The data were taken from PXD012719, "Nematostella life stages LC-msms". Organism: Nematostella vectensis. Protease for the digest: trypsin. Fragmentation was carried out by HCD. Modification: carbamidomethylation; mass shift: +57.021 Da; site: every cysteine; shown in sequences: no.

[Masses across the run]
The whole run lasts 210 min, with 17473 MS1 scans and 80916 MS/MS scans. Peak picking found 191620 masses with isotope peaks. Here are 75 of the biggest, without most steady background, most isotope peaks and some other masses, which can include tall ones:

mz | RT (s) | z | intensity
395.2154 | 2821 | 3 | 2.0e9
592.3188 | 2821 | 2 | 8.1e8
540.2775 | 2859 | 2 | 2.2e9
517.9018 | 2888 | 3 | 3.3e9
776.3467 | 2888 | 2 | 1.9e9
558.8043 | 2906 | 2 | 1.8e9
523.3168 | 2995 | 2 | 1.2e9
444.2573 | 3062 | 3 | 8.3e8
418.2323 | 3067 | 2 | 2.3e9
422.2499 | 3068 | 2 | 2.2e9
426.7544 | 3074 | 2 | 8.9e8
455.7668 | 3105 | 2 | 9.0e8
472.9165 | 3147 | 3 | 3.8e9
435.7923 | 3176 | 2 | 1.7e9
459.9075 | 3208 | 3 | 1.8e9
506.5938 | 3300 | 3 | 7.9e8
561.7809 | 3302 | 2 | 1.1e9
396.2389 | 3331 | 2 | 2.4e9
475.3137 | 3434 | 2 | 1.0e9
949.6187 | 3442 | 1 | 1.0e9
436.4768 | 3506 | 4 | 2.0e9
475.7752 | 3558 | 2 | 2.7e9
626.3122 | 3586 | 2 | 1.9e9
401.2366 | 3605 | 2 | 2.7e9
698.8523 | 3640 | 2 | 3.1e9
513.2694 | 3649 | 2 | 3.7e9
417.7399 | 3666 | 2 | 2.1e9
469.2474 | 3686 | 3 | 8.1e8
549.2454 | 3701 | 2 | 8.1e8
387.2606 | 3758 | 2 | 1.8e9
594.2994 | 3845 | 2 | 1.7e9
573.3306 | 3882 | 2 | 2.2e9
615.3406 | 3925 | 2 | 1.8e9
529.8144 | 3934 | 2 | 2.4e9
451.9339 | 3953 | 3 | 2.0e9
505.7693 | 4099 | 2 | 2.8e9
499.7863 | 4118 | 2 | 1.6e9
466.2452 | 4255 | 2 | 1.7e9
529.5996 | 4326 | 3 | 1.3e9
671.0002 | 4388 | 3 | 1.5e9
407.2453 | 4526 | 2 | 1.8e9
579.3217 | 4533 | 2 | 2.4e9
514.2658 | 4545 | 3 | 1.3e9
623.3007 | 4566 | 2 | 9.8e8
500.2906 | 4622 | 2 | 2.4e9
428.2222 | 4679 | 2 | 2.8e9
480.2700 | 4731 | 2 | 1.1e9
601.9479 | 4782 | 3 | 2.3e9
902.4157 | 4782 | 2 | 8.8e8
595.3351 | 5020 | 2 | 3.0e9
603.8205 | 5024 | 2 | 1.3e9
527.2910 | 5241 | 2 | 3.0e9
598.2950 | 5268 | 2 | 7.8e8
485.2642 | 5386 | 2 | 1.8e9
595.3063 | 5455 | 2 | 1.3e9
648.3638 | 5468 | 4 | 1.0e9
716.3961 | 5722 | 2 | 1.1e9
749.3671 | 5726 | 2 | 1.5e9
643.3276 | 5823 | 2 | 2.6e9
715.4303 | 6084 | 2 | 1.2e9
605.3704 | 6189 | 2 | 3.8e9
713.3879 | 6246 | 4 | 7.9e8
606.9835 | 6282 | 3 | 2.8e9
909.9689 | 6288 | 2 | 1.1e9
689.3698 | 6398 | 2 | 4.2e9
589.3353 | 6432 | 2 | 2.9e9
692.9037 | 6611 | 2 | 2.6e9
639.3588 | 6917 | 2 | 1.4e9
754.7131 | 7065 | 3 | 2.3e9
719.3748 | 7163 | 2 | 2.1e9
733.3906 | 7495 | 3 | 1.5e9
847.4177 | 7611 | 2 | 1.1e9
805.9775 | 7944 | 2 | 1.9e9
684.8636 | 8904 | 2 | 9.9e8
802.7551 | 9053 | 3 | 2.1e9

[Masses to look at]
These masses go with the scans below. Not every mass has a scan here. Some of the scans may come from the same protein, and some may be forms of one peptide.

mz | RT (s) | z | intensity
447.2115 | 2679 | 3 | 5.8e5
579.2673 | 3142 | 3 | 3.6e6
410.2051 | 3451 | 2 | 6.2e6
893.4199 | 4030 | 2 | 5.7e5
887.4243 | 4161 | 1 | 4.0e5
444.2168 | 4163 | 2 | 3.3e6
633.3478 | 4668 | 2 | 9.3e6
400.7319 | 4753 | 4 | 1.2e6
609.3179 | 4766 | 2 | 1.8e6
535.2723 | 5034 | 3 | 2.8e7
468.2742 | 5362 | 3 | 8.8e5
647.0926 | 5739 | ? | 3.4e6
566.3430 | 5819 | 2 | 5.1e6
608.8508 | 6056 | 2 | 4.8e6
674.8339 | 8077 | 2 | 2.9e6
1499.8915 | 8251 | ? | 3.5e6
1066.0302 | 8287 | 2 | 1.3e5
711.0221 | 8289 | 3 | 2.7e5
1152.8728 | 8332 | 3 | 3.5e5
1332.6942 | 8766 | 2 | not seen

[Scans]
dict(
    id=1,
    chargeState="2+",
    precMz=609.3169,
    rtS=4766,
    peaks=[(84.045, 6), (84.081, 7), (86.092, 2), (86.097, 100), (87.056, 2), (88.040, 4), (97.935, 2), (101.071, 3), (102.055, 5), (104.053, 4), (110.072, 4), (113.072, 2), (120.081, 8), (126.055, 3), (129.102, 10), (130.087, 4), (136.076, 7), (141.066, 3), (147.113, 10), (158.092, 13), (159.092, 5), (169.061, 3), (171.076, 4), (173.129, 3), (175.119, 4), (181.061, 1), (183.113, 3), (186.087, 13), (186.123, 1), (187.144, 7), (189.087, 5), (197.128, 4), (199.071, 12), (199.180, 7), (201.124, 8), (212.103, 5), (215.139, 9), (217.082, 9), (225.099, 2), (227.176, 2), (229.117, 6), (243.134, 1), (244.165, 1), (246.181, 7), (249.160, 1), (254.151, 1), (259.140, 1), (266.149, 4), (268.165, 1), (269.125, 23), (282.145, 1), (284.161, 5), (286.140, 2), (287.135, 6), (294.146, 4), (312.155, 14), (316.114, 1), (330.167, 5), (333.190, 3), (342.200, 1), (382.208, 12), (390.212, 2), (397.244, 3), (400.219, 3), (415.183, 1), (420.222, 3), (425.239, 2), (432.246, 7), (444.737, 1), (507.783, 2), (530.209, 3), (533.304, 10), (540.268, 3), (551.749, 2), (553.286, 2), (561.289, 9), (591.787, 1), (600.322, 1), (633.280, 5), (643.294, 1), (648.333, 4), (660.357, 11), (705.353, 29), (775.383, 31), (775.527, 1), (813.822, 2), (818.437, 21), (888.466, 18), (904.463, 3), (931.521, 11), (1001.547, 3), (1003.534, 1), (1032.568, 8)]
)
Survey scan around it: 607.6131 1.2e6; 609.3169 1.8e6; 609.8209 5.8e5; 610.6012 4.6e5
Peptide candidates:
1. ESIIDVEGEVK: 99%
Source protein: Aspartate--tRNA ligase, cytoplasmic (NEMVEDRAFT_v1g205625, A7S265)
Assignments: 84.045 is immonium E-18, 84.081 is immonium K-17, 86.097 is immonium L/I, 88.040 is immonium D, 102.055 is a1, 129.102 is y1-18, 130.087 is y1-17, 147.113 is y1, 173.129 is SI-28 internal, 183.113 is SI-18 internal, 189.087 is a2, 199.071 is b2-18, 199.180 is II-28 internal, 201.124 is SI internal, 217.082 is b2, 227.176 is II internal, 229.117 is ID internal, 246.181 is y2, 286.140 is VEG internal, 312.155 is b3-18, 316.114 is EGE internal, 330.167 is b3, 342.200 is IID internal, 415.183 is VEGE internal, 425.239 is b4-18, 432.246 is y4, 444.737 is y8^2, 540.268 is b5-18, 561.289 is y5, 660.357 is y6, 775.383 is y7, 888.466 is y8, 1001.547 is y9

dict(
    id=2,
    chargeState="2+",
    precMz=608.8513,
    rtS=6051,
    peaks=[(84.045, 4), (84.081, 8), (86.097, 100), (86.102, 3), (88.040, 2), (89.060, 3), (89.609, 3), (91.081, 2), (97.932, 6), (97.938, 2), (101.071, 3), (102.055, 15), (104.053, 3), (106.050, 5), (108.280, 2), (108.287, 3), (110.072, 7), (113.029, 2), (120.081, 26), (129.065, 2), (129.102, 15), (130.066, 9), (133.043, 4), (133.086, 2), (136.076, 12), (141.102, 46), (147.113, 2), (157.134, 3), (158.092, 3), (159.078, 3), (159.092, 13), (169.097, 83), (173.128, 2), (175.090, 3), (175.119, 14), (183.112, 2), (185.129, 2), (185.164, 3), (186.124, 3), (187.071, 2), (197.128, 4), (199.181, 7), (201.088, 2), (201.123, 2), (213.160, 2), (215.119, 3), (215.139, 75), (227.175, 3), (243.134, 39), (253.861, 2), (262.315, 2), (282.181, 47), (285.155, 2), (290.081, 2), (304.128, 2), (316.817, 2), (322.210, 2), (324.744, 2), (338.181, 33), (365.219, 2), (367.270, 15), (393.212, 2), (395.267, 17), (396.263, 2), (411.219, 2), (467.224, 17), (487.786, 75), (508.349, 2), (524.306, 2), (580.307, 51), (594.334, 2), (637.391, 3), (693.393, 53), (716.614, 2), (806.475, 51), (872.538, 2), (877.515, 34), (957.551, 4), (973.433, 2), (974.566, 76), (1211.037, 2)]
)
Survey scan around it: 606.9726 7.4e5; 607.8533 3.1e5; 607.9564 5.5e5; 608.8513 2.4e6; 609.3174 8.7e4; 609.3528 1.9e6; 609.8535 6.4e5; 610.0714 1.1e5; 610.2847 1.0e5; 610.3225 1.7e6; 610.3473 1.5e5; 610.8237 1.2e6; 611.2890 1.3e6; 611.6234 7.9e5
Peptide candidates:
1. LEPALILEYR: 99%
Source protein: Aspartate--tRNA ligase, cytoplasmic (NEMVEDRAFT_v1g205625, A7S265)
Assignments: 84.045 is immonium E-18, 86.097 is immonium L/I, 102.055 is immonium E, 136.076 is immonium Y, 141.102 is PA-28 internal, 157.134 is AL-28 internal, 158.092 is y1-17, 169.097 is PA internal, 175.119 is y1, 185.129 is AL internal, 199.181 is LI-28 internal, 215.139 is a2, 227.175 is LI internal, 243.134 is b2, 282.181 is PAL internal, 338.181 is y2, 393.212 is b4-18, 395.267 is PALI internal, 411.219 is b4, 467.224 is y3, 487.786 is y8^2, 508.349 is PALIL internal, 524.306 is b5, 580.307 is y4, 637.391 is b6, 693.393 is y5, 806.475 is y6, 877.515 is y7, 974.566 is y8

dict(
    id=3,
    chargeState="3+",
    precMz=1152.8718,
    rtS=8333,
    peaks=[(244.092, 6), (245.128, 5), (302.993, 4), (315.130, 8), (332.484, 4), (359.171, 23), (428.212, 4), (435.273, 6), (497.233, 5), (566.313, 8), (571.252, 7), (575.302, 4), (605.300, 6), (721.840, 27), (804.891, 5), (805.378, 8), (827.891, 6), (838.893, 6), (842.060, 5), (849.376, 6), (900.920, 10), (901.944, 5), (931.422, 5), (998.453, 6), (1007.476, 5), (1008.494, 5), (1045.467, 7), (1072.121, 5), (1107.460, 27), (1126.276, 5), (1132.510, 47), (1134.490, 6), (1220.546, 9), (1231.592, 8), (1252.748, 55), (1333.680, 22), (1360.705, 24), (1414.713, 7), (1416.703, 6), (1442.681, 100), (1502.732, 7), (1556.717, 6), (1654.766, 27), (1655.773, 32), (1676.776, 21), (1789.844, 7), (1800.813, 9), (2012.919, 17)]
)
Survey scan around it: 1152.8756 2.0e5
Peptide candidates:
1. YPLCIRPFYTMPDPFNPNVSNSYDMFIR as its M+2 isotope: 90%
Source protein: Aspartate--tRNA ligase, cytoplasmic (NEMVEDRAFT_v1g205625, A7S265)
Assignments: 245.128 is PF internal, 359.171 is PFN internal, 435.273 is y3, 566.313 is y4, 571.252 is PDPFN internal, 721.840 is b11^2, 827.891 is b13^2, 900.920 is y15^2, 931.422 is y7, 998.453 is b16-17^2, 1045.467 is y8, 1132.510 is y9, 1231.592 is y10, 1442.681 is b11, 1556.717 is y13, 1654.766 is b13, 1655.773 is b13 isotope, 1800.813 is y15, 2012.919 is b16

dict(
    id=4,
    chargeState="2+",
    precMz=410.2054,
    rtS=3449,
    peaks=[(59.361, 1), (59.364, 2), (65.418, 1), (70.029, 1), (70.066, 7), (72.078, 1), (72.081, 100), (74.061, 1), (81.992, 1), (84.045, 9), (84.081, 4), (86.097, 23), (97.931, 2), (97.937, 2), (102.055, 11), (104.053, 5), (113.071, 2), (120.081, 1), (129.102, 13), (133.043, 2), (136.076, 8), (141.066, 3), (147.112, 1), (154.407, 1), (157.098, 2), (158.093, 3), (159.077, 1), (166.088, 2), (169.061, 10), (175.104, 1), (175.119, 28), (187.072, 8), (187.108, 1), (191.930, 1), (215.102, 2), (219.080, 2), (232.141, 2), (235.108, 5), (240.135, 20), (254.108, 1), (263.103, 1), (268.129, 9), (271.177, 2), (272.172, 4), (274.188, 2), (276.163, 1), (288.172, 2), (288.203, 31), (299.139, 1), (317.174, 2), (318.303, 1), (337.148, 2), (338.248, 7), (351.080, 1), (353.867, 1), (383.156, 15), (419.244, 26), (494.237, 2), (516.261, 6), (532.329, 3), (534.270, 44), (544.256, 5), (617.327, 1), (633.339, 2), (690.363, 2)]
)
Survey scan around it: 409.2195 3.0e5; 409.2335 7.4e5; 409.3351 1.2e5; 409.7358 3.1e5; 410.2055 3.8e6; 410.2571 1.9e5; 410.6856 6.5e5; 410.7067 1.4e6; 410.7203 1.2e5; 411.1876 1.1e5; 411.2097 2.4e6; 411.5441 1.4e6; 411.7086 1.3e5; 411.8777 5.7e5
Peptide candidates:
1. EGVDMLR: 99%
Source protein: Aspartate--tRNA ligase, cytoplasmic (NEMVEDRAFT_v1g205625, A7S265)
Assignments: 72.081 is immonium V, 84.045 is immonium E-18, 86.097 is immonium L/I, 102.055 is a1, 104.053 is immonium M, 129.102 is GV-28 internal, 157.098 is GV internal, 158.093 is y1-17, 159.077 is a2, 169.061 is b2-18, 175.119 is y1, 187.072 is b2, 187.108 is VD-28 internal, 215.102 is VD internal, 268.129 is b3-18, 271.177 is y2-17, 288.203 is y2, 317.174 is y5^2, 383.156 is b4-18, 419.244 is y3, 516.261 is y4-18, 534.270 is y4, 633.339 is y5, 690.363 is y6

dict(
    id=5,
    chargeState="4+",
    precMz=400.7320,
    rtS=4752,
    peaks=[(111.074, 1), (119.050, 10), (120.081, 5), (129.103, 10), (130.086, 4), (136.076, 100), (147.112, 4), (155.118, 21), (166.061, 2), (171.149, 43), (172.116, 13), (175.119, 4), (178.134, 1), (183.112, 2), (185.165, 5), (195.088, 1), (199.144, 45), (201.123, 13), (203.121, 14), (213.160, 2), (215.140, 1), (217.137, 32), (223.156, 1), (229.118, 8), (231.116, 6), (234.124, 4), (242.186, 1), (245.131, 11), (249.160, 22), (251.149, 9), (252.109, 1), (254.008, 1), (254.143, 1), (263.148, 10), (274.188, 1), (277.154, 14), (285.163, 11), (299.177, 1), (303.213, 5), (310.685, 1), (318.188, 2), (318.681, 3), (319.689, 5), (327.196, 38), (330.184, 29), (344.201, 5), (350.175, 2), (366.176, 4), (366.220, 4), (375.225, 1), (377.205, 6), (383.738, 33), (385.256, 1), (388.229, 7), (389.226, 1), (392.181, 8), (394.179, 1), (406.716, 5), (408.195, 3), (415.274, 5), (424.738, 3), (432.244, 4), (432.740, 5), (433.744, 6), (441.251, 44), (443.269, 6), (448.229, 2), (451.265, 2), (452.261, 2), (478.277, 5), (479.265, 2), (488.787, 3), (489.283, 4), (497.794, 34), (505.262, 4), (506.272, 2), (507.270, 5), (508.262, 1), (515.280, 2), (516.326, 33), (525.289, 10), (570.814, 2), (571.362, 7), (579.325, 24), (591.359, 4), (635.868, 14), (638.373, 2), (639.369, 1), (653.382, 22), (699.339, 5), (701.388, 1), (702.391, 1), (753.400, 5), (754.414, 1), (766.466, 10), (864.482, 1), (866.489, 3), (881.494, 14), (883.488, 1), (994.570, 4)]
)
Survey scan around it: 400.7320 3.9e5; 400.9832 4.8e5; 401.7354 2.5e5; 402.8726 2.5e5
Peptide candidates:
1. VVMLYLDLHNVRK: 99%
Source protein: Aspartate--tRNA ligase, cytoplasmic (NEMVEDRAFT_v1g205625, A7S265)
Assignments: 129.103 is y1-18, 130.086 is y1-17, 136.076 is immonium Y, 147.112 is y1, 171.149 is a2, 199.144 is b2, 201.123 is LD-28 internal, 203.121 is VM-28 internal, 217.137 is ML-28 internal, 223.156 is LH-28 internal, 229.118 is LD internal, 231.116 is VM internal, 245.131 is ML internal, 249.160 is LY-28 internal, 251.149 is LH internal, 252.109 is HN internal, 277.154 is LY internal, 303.213 is y2, 318.681 is y5-17^2, 327.196 is y5^2, 330.184 is b3, 344.201 is VML internal, 366.176 is DLH internal, 375.225 is y6-17^2, 383.738 is y6^2, 385.256 is y3-17, 392.181 is YLD internal, 408.195 is MLY internal, 415.274 is a4, 432.244 is y7-18^2, 432.740 is y7-17^2, 441.251 is y7^2, 443.269 is b4, 479.265 is LDLH internal, 488.787 is y8-18^2, 489.283 is y8-17^2, 497.794 is y8^2, 505.262 is LYLD internal, 516.326 is y4, 570.814 is y9-17^2, 579.325 is y9^2, 635.868 is y10^2, 653.382 is y5, 701.388 is y11^2, 766.466 is y6, 881.494 is y7, 994.570 is y8

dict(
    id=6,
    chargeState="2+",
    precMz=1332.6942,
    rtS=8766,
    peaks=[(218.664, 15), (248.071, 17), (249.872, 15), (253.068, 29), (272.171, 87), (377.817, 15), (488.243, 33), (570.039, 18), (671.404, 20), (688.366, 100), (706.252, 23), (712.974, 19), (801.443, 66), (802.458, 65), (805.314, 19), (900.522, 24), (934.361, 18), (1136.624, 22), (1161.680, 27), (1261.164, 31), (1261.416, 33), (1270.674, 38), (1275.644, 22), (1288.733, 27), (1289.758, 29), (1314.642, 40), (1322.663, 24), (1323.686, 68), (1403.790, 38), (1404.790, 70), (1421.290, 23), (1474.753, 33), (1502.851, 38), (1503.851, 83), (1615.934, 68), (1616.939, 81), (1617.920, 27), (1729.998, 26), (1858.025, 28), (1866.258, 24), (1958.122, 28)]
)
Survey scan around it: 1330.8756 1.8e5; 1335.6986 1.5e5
Peptide candidates:
1. SCSQQDVEILVDKLFVISLSEPR as its M+2 isotope: 99%
Source protein: Aspartate--tRNA ligase, cytoplasmic (NEMVEDRAFT_v1g205625, A7S265)
Assignments: 248.071 is b2, 272.171 is y2, 488.243 is y4, 688.366 is y6, 706.252 is b6, 801.443 is y7, 805.314 is b7, 900.522 is y8, 934.361 is b8, 1322.663 is precursor-18^2, 1403.790 is y12, 1404.790 is y12 isotope, 1502.851 is y13, 1503.851 is y13 isotope, 1615.934 is y14, 1616.939 is y14 isotope

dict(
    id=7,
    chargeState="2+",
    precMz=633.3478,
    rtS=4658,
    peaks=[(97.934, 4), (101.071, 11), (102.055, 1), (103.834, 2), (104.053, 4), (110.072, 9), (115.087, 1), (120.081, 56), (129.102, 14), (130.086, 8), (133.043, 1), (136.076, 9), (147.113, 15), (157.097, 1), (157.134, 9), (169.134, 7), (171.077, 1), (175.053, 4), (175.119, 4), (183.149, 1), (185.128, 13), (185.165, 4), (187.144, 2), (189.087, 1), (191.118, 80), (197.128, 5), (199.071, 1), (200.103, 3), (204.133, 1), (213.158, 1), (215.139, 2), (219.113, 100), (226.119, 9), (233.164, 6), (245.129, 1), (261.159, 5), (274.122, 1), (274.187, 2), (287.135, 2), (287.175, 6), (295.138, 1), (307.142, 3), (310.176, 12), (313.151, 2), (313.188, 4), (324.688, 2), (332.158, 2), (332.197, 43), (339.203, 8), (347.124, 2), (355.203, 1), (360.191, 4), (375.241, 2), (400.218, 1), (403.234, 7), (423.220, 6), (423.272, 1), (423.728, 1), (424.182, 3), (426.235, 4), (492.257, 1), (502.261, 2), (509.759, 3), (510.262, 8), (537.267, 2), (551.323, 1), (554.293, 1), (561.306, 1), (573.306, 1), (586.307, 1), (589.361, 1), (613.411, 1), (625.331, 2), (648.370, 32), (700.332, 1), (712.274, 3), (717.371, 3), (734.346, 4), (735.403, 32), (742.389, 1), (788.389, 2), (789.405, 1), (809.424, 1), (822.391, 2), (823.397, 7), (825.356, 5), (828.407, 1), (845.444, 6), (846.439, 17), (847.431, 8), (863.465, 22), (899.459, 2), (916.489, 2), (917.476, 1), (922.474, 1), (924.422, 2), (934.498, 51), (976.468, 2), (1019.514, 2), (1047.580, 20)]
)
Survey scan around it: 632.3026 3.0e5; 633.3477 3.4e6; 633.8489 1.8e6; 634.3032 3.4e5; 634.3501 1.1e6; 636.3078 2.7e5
Peptide candidates:
1. AFLAQSPQLYK: 99%
Source protein: Aspartate--tRNA ligase, cytoplasmic (NEMVEDRAFT_v1g205625, A7S265)
Assignments: 101.071 is immonium Q, 120.081 is immonium F, 129.102 is y1-18, 130.086 is y1-17, 136.076 is immonium Y, 147.113 is y1, 157.134 is LA-28 internal, 185.128 is LA internal, 191.118 is a2, 200.103 is AQ internal, 219.113 is b2, 226.119 is PQ internal, 233.164 is FL-28 internal, 261.159 is FL internal, 287.135 is AQS internal, 295.138 is QSP-18 internal, 310.176 is y2, 313.151 is QSP internal, 313.188 is LAQ internal, 324.688 is y5^2, 332.197 is b3, 339.203 is PQL internal, 375.241 is a4, 400.218 is LAQS internal, 403.234 is b4, 426.235 is SPQL internal, 551.323 is y4, 648.370 is y5, 735.403 is y6, 845.444 is y7-18, 846.439 is y7-17, 863.465 is y7, 916.489 is y8-18, 917.476 is y8-17, 934.498 is y8, 1047.580 is y9

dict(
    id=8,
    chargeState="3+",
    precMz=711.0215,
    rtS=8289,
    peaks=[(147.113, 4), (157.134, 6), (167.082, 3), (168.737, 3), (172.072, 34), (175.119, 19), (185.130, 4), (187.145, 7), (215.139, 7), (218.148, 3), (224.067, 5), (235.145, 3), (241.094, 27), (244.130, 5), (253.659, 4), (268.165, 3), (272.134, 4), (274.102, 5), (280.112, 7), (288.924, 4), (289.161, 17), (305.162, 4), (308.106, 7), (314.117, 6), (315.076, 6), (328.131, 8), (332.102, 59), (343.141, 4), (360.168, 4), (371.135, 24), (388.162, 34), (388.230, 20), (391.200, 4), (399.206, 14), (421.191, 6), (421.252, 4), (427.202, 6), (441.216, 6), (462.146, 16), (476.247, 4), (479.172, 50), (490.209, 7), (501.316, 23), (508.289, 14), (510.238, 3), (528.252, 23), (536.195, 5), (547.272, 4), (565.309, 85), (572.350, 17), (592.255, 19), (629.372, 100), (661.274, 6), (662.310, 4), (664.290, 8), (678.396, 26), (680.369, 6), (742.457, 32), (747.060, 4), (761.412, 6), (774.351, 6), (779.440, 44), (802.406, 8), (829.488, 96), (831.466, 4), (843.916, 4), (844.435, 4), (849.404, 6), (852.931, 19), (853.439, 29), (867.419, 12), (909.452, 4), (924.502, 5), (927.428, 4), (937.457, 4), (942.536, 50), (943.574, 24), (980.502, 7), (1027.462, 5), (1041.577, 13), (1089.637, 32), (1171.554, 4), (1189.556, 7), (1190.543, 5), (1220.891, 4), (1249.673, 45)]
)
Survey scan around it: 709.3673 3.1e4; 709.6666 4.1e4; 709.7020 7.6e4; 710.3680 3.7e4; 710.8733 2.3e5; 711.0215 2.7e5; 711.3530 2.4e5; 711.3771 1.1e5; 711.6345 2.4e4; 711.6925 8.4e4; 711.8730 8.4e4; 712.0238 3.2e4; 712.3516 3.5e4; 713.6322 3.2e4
Peptide candidates:
1. (-17.03)-QMALTGDFDKVYTIGSVFR: 99%
Source protein: Aspartate--tRNA ligase, cytoplasmic (NEMVEDRAFT_v1g205625, A7S265)
Assignments: 175.119 is y1, 244.130 is GSV internal, 274.102 is TGD internal, 305.162 is y2-17, 314.117 is b3, 391.200 is FDK internal, 399.206 is a4, 421.252 is y3, 427.202 is b4, 508.289 is y4, 510.238 is b5-18, 528.252 is b5, 565.309 is y5, 678.396 is y6, 779.440 is y7, 802.406 is y14^2, 843.916 is y15-18^2, 844.435 is y15-17^2, 852.931 is y15^2, 853.439 is y15^2 isotope, 924.502 is y8-18, 1041.577 is y9, 1171.554 is b11-18, 1189.556 is b11

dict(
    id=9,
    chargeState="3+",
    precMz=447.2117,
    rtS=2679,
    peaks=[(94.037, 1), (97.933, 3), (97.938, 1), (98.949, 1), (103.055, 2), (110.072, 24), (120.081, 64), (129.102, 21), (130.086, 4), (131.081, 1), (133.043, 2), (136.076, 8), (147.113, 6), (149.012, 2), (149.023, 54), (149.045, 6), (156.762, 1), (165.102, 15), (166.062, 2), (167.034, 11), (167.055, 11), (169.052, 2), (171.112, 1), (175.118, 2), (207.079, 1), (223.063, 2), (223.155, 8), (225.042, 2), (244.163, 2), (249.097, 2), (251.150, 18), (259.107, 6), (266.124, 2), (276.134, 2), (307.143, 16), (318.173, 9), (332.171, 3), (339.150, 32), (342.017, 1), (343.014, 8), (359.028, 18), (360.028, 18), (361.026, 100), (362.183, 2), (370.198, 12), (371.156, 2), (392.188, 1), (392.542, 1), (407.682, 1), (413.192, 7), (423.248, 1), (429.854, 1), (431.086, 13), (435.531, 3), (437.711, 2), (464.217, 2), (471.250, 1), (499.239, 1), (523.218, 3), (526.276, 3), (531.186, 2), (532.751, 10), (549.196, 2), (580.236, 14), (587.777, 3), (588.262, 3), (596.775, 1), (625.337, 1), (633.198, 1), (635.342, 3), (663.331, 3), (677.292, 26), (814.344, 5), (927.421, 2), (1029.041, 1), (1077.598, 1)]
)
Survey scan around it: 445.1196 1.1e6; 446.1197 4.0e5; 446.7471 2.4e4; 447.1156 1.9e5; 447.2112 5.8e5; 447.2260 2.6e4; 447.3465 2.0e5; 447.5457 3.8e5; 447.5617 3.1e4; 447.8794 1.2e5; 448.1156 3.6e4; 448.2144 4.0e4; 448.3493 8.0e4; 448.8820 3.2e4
Peptide candidates:
1. FQHLHPGSECK: 99%
Source protein: Uncharacterized protein (NEMVEDRAFT_v1g181774, A7RTM2)
Assignments: 110.072 is immonium H, 120.081 is immonium F, 129.102 is y1-18, 130.086 is y1-17, 133.043 is immonium C(cam), 147.113 is y1, 259.107 is b2-17, 276.134 is b2, 307.143 is y2, 332.171 is b5^2, 339.150 is y6^2, 371.156 is PGSE internal, 407.682 is y7^2, 413.192 is b3, 464.217 is y8^2, 523.218 is y4, 526.276 is b4, 531.186 is PGSEC internal, 532.751 is y9^2, 580.236 is y5, 587.777 is y10-18^2, 588.262 is b10-18^2, 596.775 is y10^2, 635.342 is a5, 663.331 is b5, 677.292 is y6, 814.344 is y7, 927.421 is y8

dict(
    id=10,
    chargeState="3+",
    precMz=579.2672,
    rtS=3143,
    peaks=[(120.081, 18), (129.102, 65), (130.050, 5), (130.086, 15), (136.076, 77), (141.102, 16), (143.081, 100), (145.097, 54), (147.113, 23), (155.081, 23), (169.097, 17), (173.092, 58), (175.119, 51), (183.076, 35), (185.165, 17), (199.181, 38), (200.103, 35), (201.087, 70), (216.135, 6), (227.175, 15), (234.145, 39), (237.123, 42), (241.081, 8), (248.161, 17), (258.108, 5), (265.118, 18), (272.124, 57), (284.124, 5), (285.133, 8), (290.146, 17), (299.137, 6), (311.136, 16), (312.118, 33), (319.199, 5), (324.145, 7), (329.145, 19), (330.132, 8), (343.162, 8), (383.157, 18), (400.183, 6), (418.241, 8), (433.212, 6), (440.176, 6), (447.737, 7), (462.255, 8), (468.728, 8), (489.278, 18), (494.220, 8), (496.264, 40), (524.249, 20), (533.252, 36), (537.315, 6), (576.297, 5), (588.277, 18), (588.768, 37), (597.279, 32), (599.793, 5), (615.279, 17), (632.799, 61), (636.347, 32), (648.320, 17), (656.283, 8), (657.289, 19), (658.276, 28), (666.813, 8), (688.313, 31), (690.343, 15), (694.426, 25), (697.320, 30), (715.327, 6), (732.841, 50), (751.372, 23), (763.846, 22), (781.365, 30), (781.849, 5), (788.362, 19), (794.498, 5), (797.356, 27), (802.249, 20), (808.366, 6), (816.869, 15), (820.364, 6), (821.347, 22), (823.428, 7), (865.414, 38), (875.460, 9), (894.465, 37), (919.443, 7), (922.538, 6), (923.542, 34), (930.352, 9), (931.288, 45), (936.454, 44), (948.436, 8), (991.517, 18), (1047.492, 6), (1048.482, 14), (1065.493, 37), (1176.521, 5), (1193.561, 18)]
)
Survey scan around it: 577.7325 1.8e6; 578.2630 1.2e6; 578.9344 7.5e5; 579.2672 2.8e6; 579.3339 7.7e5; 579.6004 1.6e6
Peptide candidates:
1. AAEAEAQEANDFAKDR: 99%
Source protein: Aspartate--tRNA ligase, cytoplasmic (NEMVEDRAFT_v1g205625, A7S265)
Assignments: 120.081 is immonium F, 143.081 is b2, 175.119 is y1, 272.124 is b3, 290.146 is y2, 311.136 is EAQ-18 internal, 312.118 is EAE-18 internal, 329.145 is EAQ internal, 330.132 is EAE internal, 343.162 is b4, 400.183 is AEAQ internal, 418.241 is y3, 433.212 is y7^2, 468.728 is y8^2, 489.278 is y4, 524.249 is y9-18^2, 533.252 is y9^2, 588.277 is y10-18^2, 588.768 is y10-17^2, 597.279 is y10^2, 632.799 is y11^2, 636.347 is y5, 688.313 is y12-18^2, 697.320 is y12^2, 732.841 is y13^2, 751.372 is y6, 788.362 is y14-18^2, 797.356 is y14^2, 865.414 is y7, 936.454 is y8, 1047.492 is y9-18, 1065.493 is y9, 1176.521 is y10-17, 1193.561 is y10

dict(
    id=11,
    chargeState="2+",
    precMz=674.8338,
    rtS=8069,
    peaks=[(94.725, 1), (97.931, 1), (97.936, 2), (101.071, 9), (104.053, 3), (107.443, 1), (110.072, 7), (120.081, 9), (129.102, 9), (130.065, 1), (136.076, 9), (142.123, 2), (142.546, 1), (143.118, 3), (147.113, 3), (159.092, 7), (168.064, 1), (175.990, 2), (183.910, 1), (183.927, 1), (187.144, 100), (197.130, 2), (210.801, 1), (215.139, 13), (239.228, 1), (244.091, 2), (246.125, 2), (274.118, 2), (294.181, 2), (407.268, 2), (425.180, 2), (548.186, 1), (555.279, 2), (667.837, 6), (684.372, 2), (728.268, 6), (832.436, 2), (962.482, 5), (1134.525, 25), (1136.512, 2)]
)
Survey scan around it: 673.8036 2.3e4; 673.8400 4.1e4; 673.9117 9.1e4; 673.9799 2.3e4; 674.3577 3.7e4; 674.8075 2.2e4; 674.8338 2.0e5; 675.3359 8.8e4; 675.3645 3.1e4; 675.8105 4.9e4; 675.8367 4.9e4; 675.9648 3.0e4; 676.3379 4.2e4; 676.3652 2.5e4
Peptide candidates:
1. TIGDMFNYIFK: 99%
Source protein: Aspartate--tRNA ligase, cytoplasmic (NEMVEDRAFT_v1g205625, A7S265)
Assignments: 104.053 is immonium M, 120.081 is immonium F, 129.102 is y1-18, 136.076 is immonium Y, 147.113 is y1, 187.144 is a2, 197.130 is b2-18, 215.139 is b2, 294.181 is y2, 407.268 is y3, 425.180 is FNY internal, 684.372 is y5, 962.482 is y7, 1134.525 is y9

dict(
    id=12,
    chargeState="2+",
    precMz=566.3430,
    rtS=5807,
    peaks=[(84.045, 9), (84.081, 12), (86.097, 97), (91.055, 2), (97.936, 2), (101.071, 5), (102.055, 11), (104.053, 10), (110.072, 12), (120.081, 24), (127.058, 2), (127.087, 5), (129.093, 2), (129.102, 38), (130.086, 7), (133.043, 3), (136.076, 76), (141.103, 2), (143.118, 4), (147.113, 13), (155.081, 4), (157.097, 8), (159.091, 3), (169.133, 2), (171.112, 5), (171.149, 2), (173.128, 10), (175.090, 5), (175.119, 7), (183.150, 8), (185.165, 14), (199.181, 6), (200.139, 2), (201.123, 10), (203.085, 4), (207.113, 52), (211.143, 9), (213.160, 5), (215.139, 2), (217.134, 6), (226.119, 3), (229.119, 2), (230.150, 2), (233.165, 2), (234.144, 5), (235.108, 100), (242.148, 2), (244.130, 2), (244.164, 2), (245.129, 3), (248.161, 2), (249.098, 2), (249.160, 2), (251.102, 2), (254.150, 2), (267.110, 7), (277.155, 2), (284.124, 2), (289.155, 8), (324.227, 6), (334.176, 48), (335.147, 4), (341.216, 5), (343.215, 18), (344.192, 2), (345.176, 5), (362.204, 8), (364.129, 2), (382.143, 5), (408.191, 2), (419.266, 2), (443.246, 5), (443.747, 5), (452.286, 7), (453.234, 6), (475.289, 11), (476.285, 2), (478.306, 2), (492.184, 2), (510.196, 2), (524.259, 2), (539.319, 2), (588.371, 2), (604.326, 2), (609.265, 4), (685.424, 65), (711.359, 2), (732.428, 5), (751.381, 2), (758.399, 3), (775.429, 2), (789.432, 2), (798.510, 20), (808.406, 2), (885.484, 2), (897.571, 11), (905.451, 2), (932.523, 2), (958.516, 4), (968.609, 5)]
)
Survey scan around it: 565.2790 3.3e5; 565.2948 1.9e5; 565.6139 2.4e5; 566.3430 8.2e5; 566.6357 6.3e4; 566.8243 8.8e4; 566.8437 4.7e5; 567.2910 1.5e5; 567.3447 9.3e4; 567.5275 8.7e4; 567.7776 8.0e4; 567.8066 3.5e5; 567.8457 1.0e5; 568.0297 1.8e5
Peptide candidates:
1. YAVLPLLQSK: 99%
Source protein: Aspartate--tRNA ligase, cytoplasmic (NEMVEDRAFT_v1g205625, A7S265)
Assignments: 84.045 is immonium Q-17, 84.081 is immonium K-17, 86.097 is immonium L/I, 101.071 is immonium Q, 129.102 is y1-18, 130.086 is y1-17, 136.076 is immonium Y, 143.118 is AV-28 internal, 147.113 is y1, 171.112 is AV internal, 183.150 is LP-28 internal, 185.165 is VL-28 internal, 207.113 is a2, 211.143 is LP internal, 213.160 is VL internal, 234.144 is y2, 235.108 is b2, 242.148 is LQ internal, 324.227 is LPL internal, 334.176 is b3, 343.215 is y6^2, 344.192 is y3-18, 345.176 is y3-17, 362.204 is y3, 452.286 is PLLQ internal, 475.289 is y4, 539.319 is PLLQS internal, 588.371 is y5, 685.424 is y6, 798.510 is y7, 897.571 is y8, 968.609 is y9

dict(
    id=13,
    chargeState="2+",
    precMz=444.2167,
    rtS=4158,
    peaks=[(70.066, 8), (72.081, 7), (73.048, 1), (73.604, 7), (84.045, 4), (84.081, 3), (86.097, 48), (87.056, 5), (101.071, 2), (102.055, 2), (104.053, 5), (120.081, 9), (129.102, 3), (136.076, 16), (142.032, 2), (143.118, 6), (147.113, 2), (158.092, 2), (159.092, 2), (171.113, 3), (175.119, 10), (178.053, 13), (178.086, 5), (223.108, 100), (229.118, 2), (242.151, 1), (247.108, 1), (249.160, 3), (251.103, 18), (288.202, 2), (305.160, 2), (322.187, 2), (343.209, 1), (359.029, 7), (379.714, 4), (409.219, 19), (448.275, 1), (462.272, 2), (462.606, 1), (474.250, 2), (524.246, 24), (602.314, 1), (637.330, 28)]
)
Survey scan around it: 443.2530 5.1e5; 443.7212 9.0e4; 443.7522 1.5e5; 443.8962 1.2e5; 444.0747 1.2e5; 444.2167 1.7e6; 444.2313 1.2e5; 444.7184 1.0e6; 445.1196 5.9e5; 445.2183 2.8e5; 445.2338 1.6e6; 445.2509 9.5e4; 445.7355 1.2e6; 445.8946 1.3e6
Peptide candidates:
1. SYIDSFR: 98%
Source protein: Aspartate--tRNA ligase, cytoplasmic (NEMVEDRAFT_v1g205625, A7S265)
Assignments: 86.097 is immonium L/I, 120.081 is immonium F, 136.076 is immonium Y, 158.092 is y1-17, 175.119 is y1, 223.108 is a2, 229.118 is ID internal, 251.103 is b2, 305.160 is y2-17, 322.187 is y2, 409.219 is y3, 524.246 is y4, 637.330 is y5

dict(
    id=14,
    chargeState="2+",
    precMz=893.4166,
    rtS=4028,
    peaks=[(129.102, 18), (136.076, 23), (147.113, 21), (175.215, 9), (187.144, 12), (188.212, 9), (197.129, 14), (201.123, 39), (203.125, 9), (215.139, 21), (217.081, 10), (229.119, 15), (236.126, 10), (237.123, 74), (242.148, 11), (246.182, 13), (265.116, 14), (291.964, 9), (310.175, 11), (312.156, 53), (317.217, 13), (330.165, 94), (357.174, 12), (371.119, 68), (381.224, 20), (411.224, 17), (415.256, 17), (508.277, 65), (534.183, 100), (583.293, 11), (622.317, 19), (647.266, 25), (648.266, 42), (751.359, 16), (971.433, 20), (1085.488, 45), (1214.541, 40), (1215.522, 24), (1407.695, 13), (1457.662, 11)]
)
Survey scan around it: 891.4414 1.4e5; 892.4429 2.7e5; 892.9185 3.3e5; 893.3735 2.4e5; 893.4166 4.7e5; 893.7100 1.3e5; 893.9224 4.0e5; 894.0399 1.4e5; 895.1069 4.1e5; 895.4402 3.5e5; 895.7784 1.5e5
Peptide candidates:
1. LTDLQENGYENPTYK as its M+1 isotope: 90%
2. LTDLQ(+0.98)ENGYENPTYK: 10%
Either deamidation, or the instrument picked a heavier isotope.
Source protein: Uncharacterized protein (NEMVEDRAFT_v1g181774, A7RTM2)
Assignments under the best match: 129.102 is y1-18, 136.076 is immonium Y, 147.113 is y1, 187.144 is a2, 197.129 is b2-18, 201.123 is DL-28 internal, 215.139 is b2, 217.081 is TD internal, 229.119 is DL internal, 237.123 is TY-28 internal, 242.148 is LQ internal, 265.116 is TY internal, 310.175 is y2, 312.156 is b3-18, 330.165 is b3, 357.174 is DLQ internal, 411.224 is y3, 508.277 is y4, 622.317 is y5, 751.359 is y6, 1085.488 is y9, 1214.541 is y10, 1457.662 is b13-18

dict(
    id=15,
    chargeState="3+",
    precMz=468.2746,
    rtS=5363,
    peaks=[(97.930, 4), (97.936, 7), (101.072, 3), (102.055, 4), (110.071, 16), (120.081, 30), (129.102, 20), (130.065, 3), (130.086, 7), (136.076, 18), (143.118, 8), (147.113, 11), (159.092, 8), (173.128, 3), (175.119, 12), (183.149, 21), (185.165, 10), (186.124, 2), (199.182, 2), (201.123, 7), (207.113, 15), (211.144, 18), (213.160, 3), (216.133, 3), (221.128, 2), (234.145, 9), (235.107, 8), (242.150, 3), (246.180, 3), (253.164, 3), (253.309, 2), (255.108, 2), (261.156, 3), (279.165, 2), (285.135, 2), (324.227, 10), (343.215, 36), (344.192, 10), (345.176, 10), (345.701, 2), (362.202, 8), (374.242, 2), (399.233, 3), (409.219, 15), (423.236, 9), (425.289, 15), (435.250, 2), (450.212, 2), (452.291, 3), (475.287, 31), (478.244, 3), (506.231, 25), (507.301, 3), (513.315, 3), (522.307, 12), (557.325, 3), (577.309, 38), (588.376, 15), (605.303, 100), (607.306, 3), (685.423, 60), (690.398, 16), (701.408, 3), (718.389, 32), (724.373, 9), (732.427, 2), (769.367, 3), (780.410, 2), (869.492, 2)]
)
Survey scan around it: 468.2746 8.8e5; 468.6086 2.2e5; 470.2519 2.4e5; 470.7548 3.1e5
Compared with scan 12, this peptide measures about 271.13 Da heavier. Shared peaks include scan 12's y1, y2, y3, y4, y5, y6 and y6^2. Shifted by that mass: scan 12's b2 to 506.231 (b4 here), b3 to 605.303 (b5 here).
Peptide candidates:
1. DRYAVLPLLQSK: 99%
Source protein: Aspartate--tRNA ligase, cytoplasmic (NEMVEDRAFT_v1g205625, A7S265)
Assignments: 101.072 is immonium Q, 129.102 is y1-18, 130.086 is y1-17, 136.076 is immonium Y, 147.113 is y1, 183.149 is LP-28 internal, 185.165 is VL-28 internal, 207.113 is YA-28 internal, 211.144 is LP internal, 213.160 is VL internal, 216.133 is y2-18, 234.145 is y2, 235.107 is YA internal, 242.150 is LQ internal, 255.108 is b2-17, 324.227 is LPL internal, 343.215 is y6^2, 344.192 is y3-18, 345.176 is y3-17, 362.202 is y3, 475.287 is y4, 506.231 is b4, 577.309 is a5, 588.376 is y5, 605.303 is b5, 685.423 is y6, 718.389 is b6

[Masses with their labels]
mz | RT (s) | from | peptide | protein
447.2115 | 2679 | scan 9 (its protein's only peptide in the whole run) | FQHLHPGSECK | Uncharacterized protein (A7RTM2) (rests on one peptide)
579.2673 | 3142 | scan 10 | AAEAEAQEANDFAKDR | Aspartate--tRNA ligase, cytoplasmic (A7S265)
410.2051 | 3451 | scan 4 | EGVDMLR | Aspartate--tRNA ligase, cytoplasmic (A7S265)
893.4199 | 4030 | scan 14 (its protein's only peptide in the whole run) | LTDLQENGYENPTYK as its M+1 isotope | Uncharacterized protein (A7RTM2) (rests on one peptide)
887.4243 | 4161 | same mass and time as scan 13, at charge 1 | SYIDSFR | Aspartate--tRNA ligase, cytoplasmic (A7S265)
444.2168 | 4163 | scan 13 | SYIDSFR | Aspartate--tRNA ligase, cytoplasmic (A7S265)
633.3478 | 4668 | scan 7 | AFLAQSPQLYK | Aspartate--tRNA ligase, cytoplasmic (A7S265)
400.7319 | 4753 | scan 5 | VVMLYLDLHNVRK | Aspartate--tRNA ligase, cytoplasmic (A7S265)
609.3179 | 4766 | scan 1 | ESIIDVEGEVK | Aspartate--tRNA ligase, cytoplasmic (A7S265)
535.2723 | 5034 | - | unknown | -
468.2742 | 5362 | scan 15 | DRYAVLPLLQSK | Aspartate--tRNA ligase, cytoplasmic (A7S265)
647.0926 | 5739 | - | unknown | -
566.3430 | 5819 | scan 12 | YAVLPLLQSK | Aspartate--tRNA ligase, cytoplasmic (A7S265)
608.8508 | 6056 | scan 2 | LEPALILEYR | Aspartate--tRNA ligase, cytoplasmic (A7S265)
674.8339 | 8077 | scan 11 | TIGDMFNYIFK | Aspartate--tRNA ligase, cytoplasmic (A7S265)
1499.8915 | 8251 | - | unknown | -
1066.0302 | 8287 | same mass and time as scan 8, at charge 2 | (-17.03)-QMALTGDFDKVYTIGSVFR | Aspartate--tRNA ligase, cytoplasmic (A7S265)
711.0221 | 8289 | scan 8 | (-17.03)-QMALTGDFDKVYTIGSVFR | Aspartate--tRNA ligase, cytoplasmic (A7S265)
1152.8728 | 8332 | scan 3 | YPLCIRPFYTMPDPFNPNVSNSYDMFIR as its M+2 isotope | Aspartate--tRNA ligase, cytoplasmic (A7S265)
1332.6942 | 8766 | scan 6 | SCSQQDVEILVDKLFVISLSEPR as its M+2 isotope | Aspartate--tRNA ligase, cytoplasmic (A7S265)

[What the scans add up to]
- Scans 1, 2, 3, 4, 5, 6, 7, 8, 10, 11, 12, 13 and 15: 13 peptides of Aspartate--tRNA ligase, cytoplasmic (NEMVEDRAFT_v1g205625, A7S265). These scans cover residues 22-47, 120-130, 138-160, 249-278, 310-320, 345-361, 399-426, 459-465 and 481-493 of its 506 residues.
- Scans 9 and 14: 2 peptides of Uncharacterized protein (NEMVEDRAFT_v1g181774, A7RTM2). These scans cover residues 134-144 and 558-572 of its 576 residues.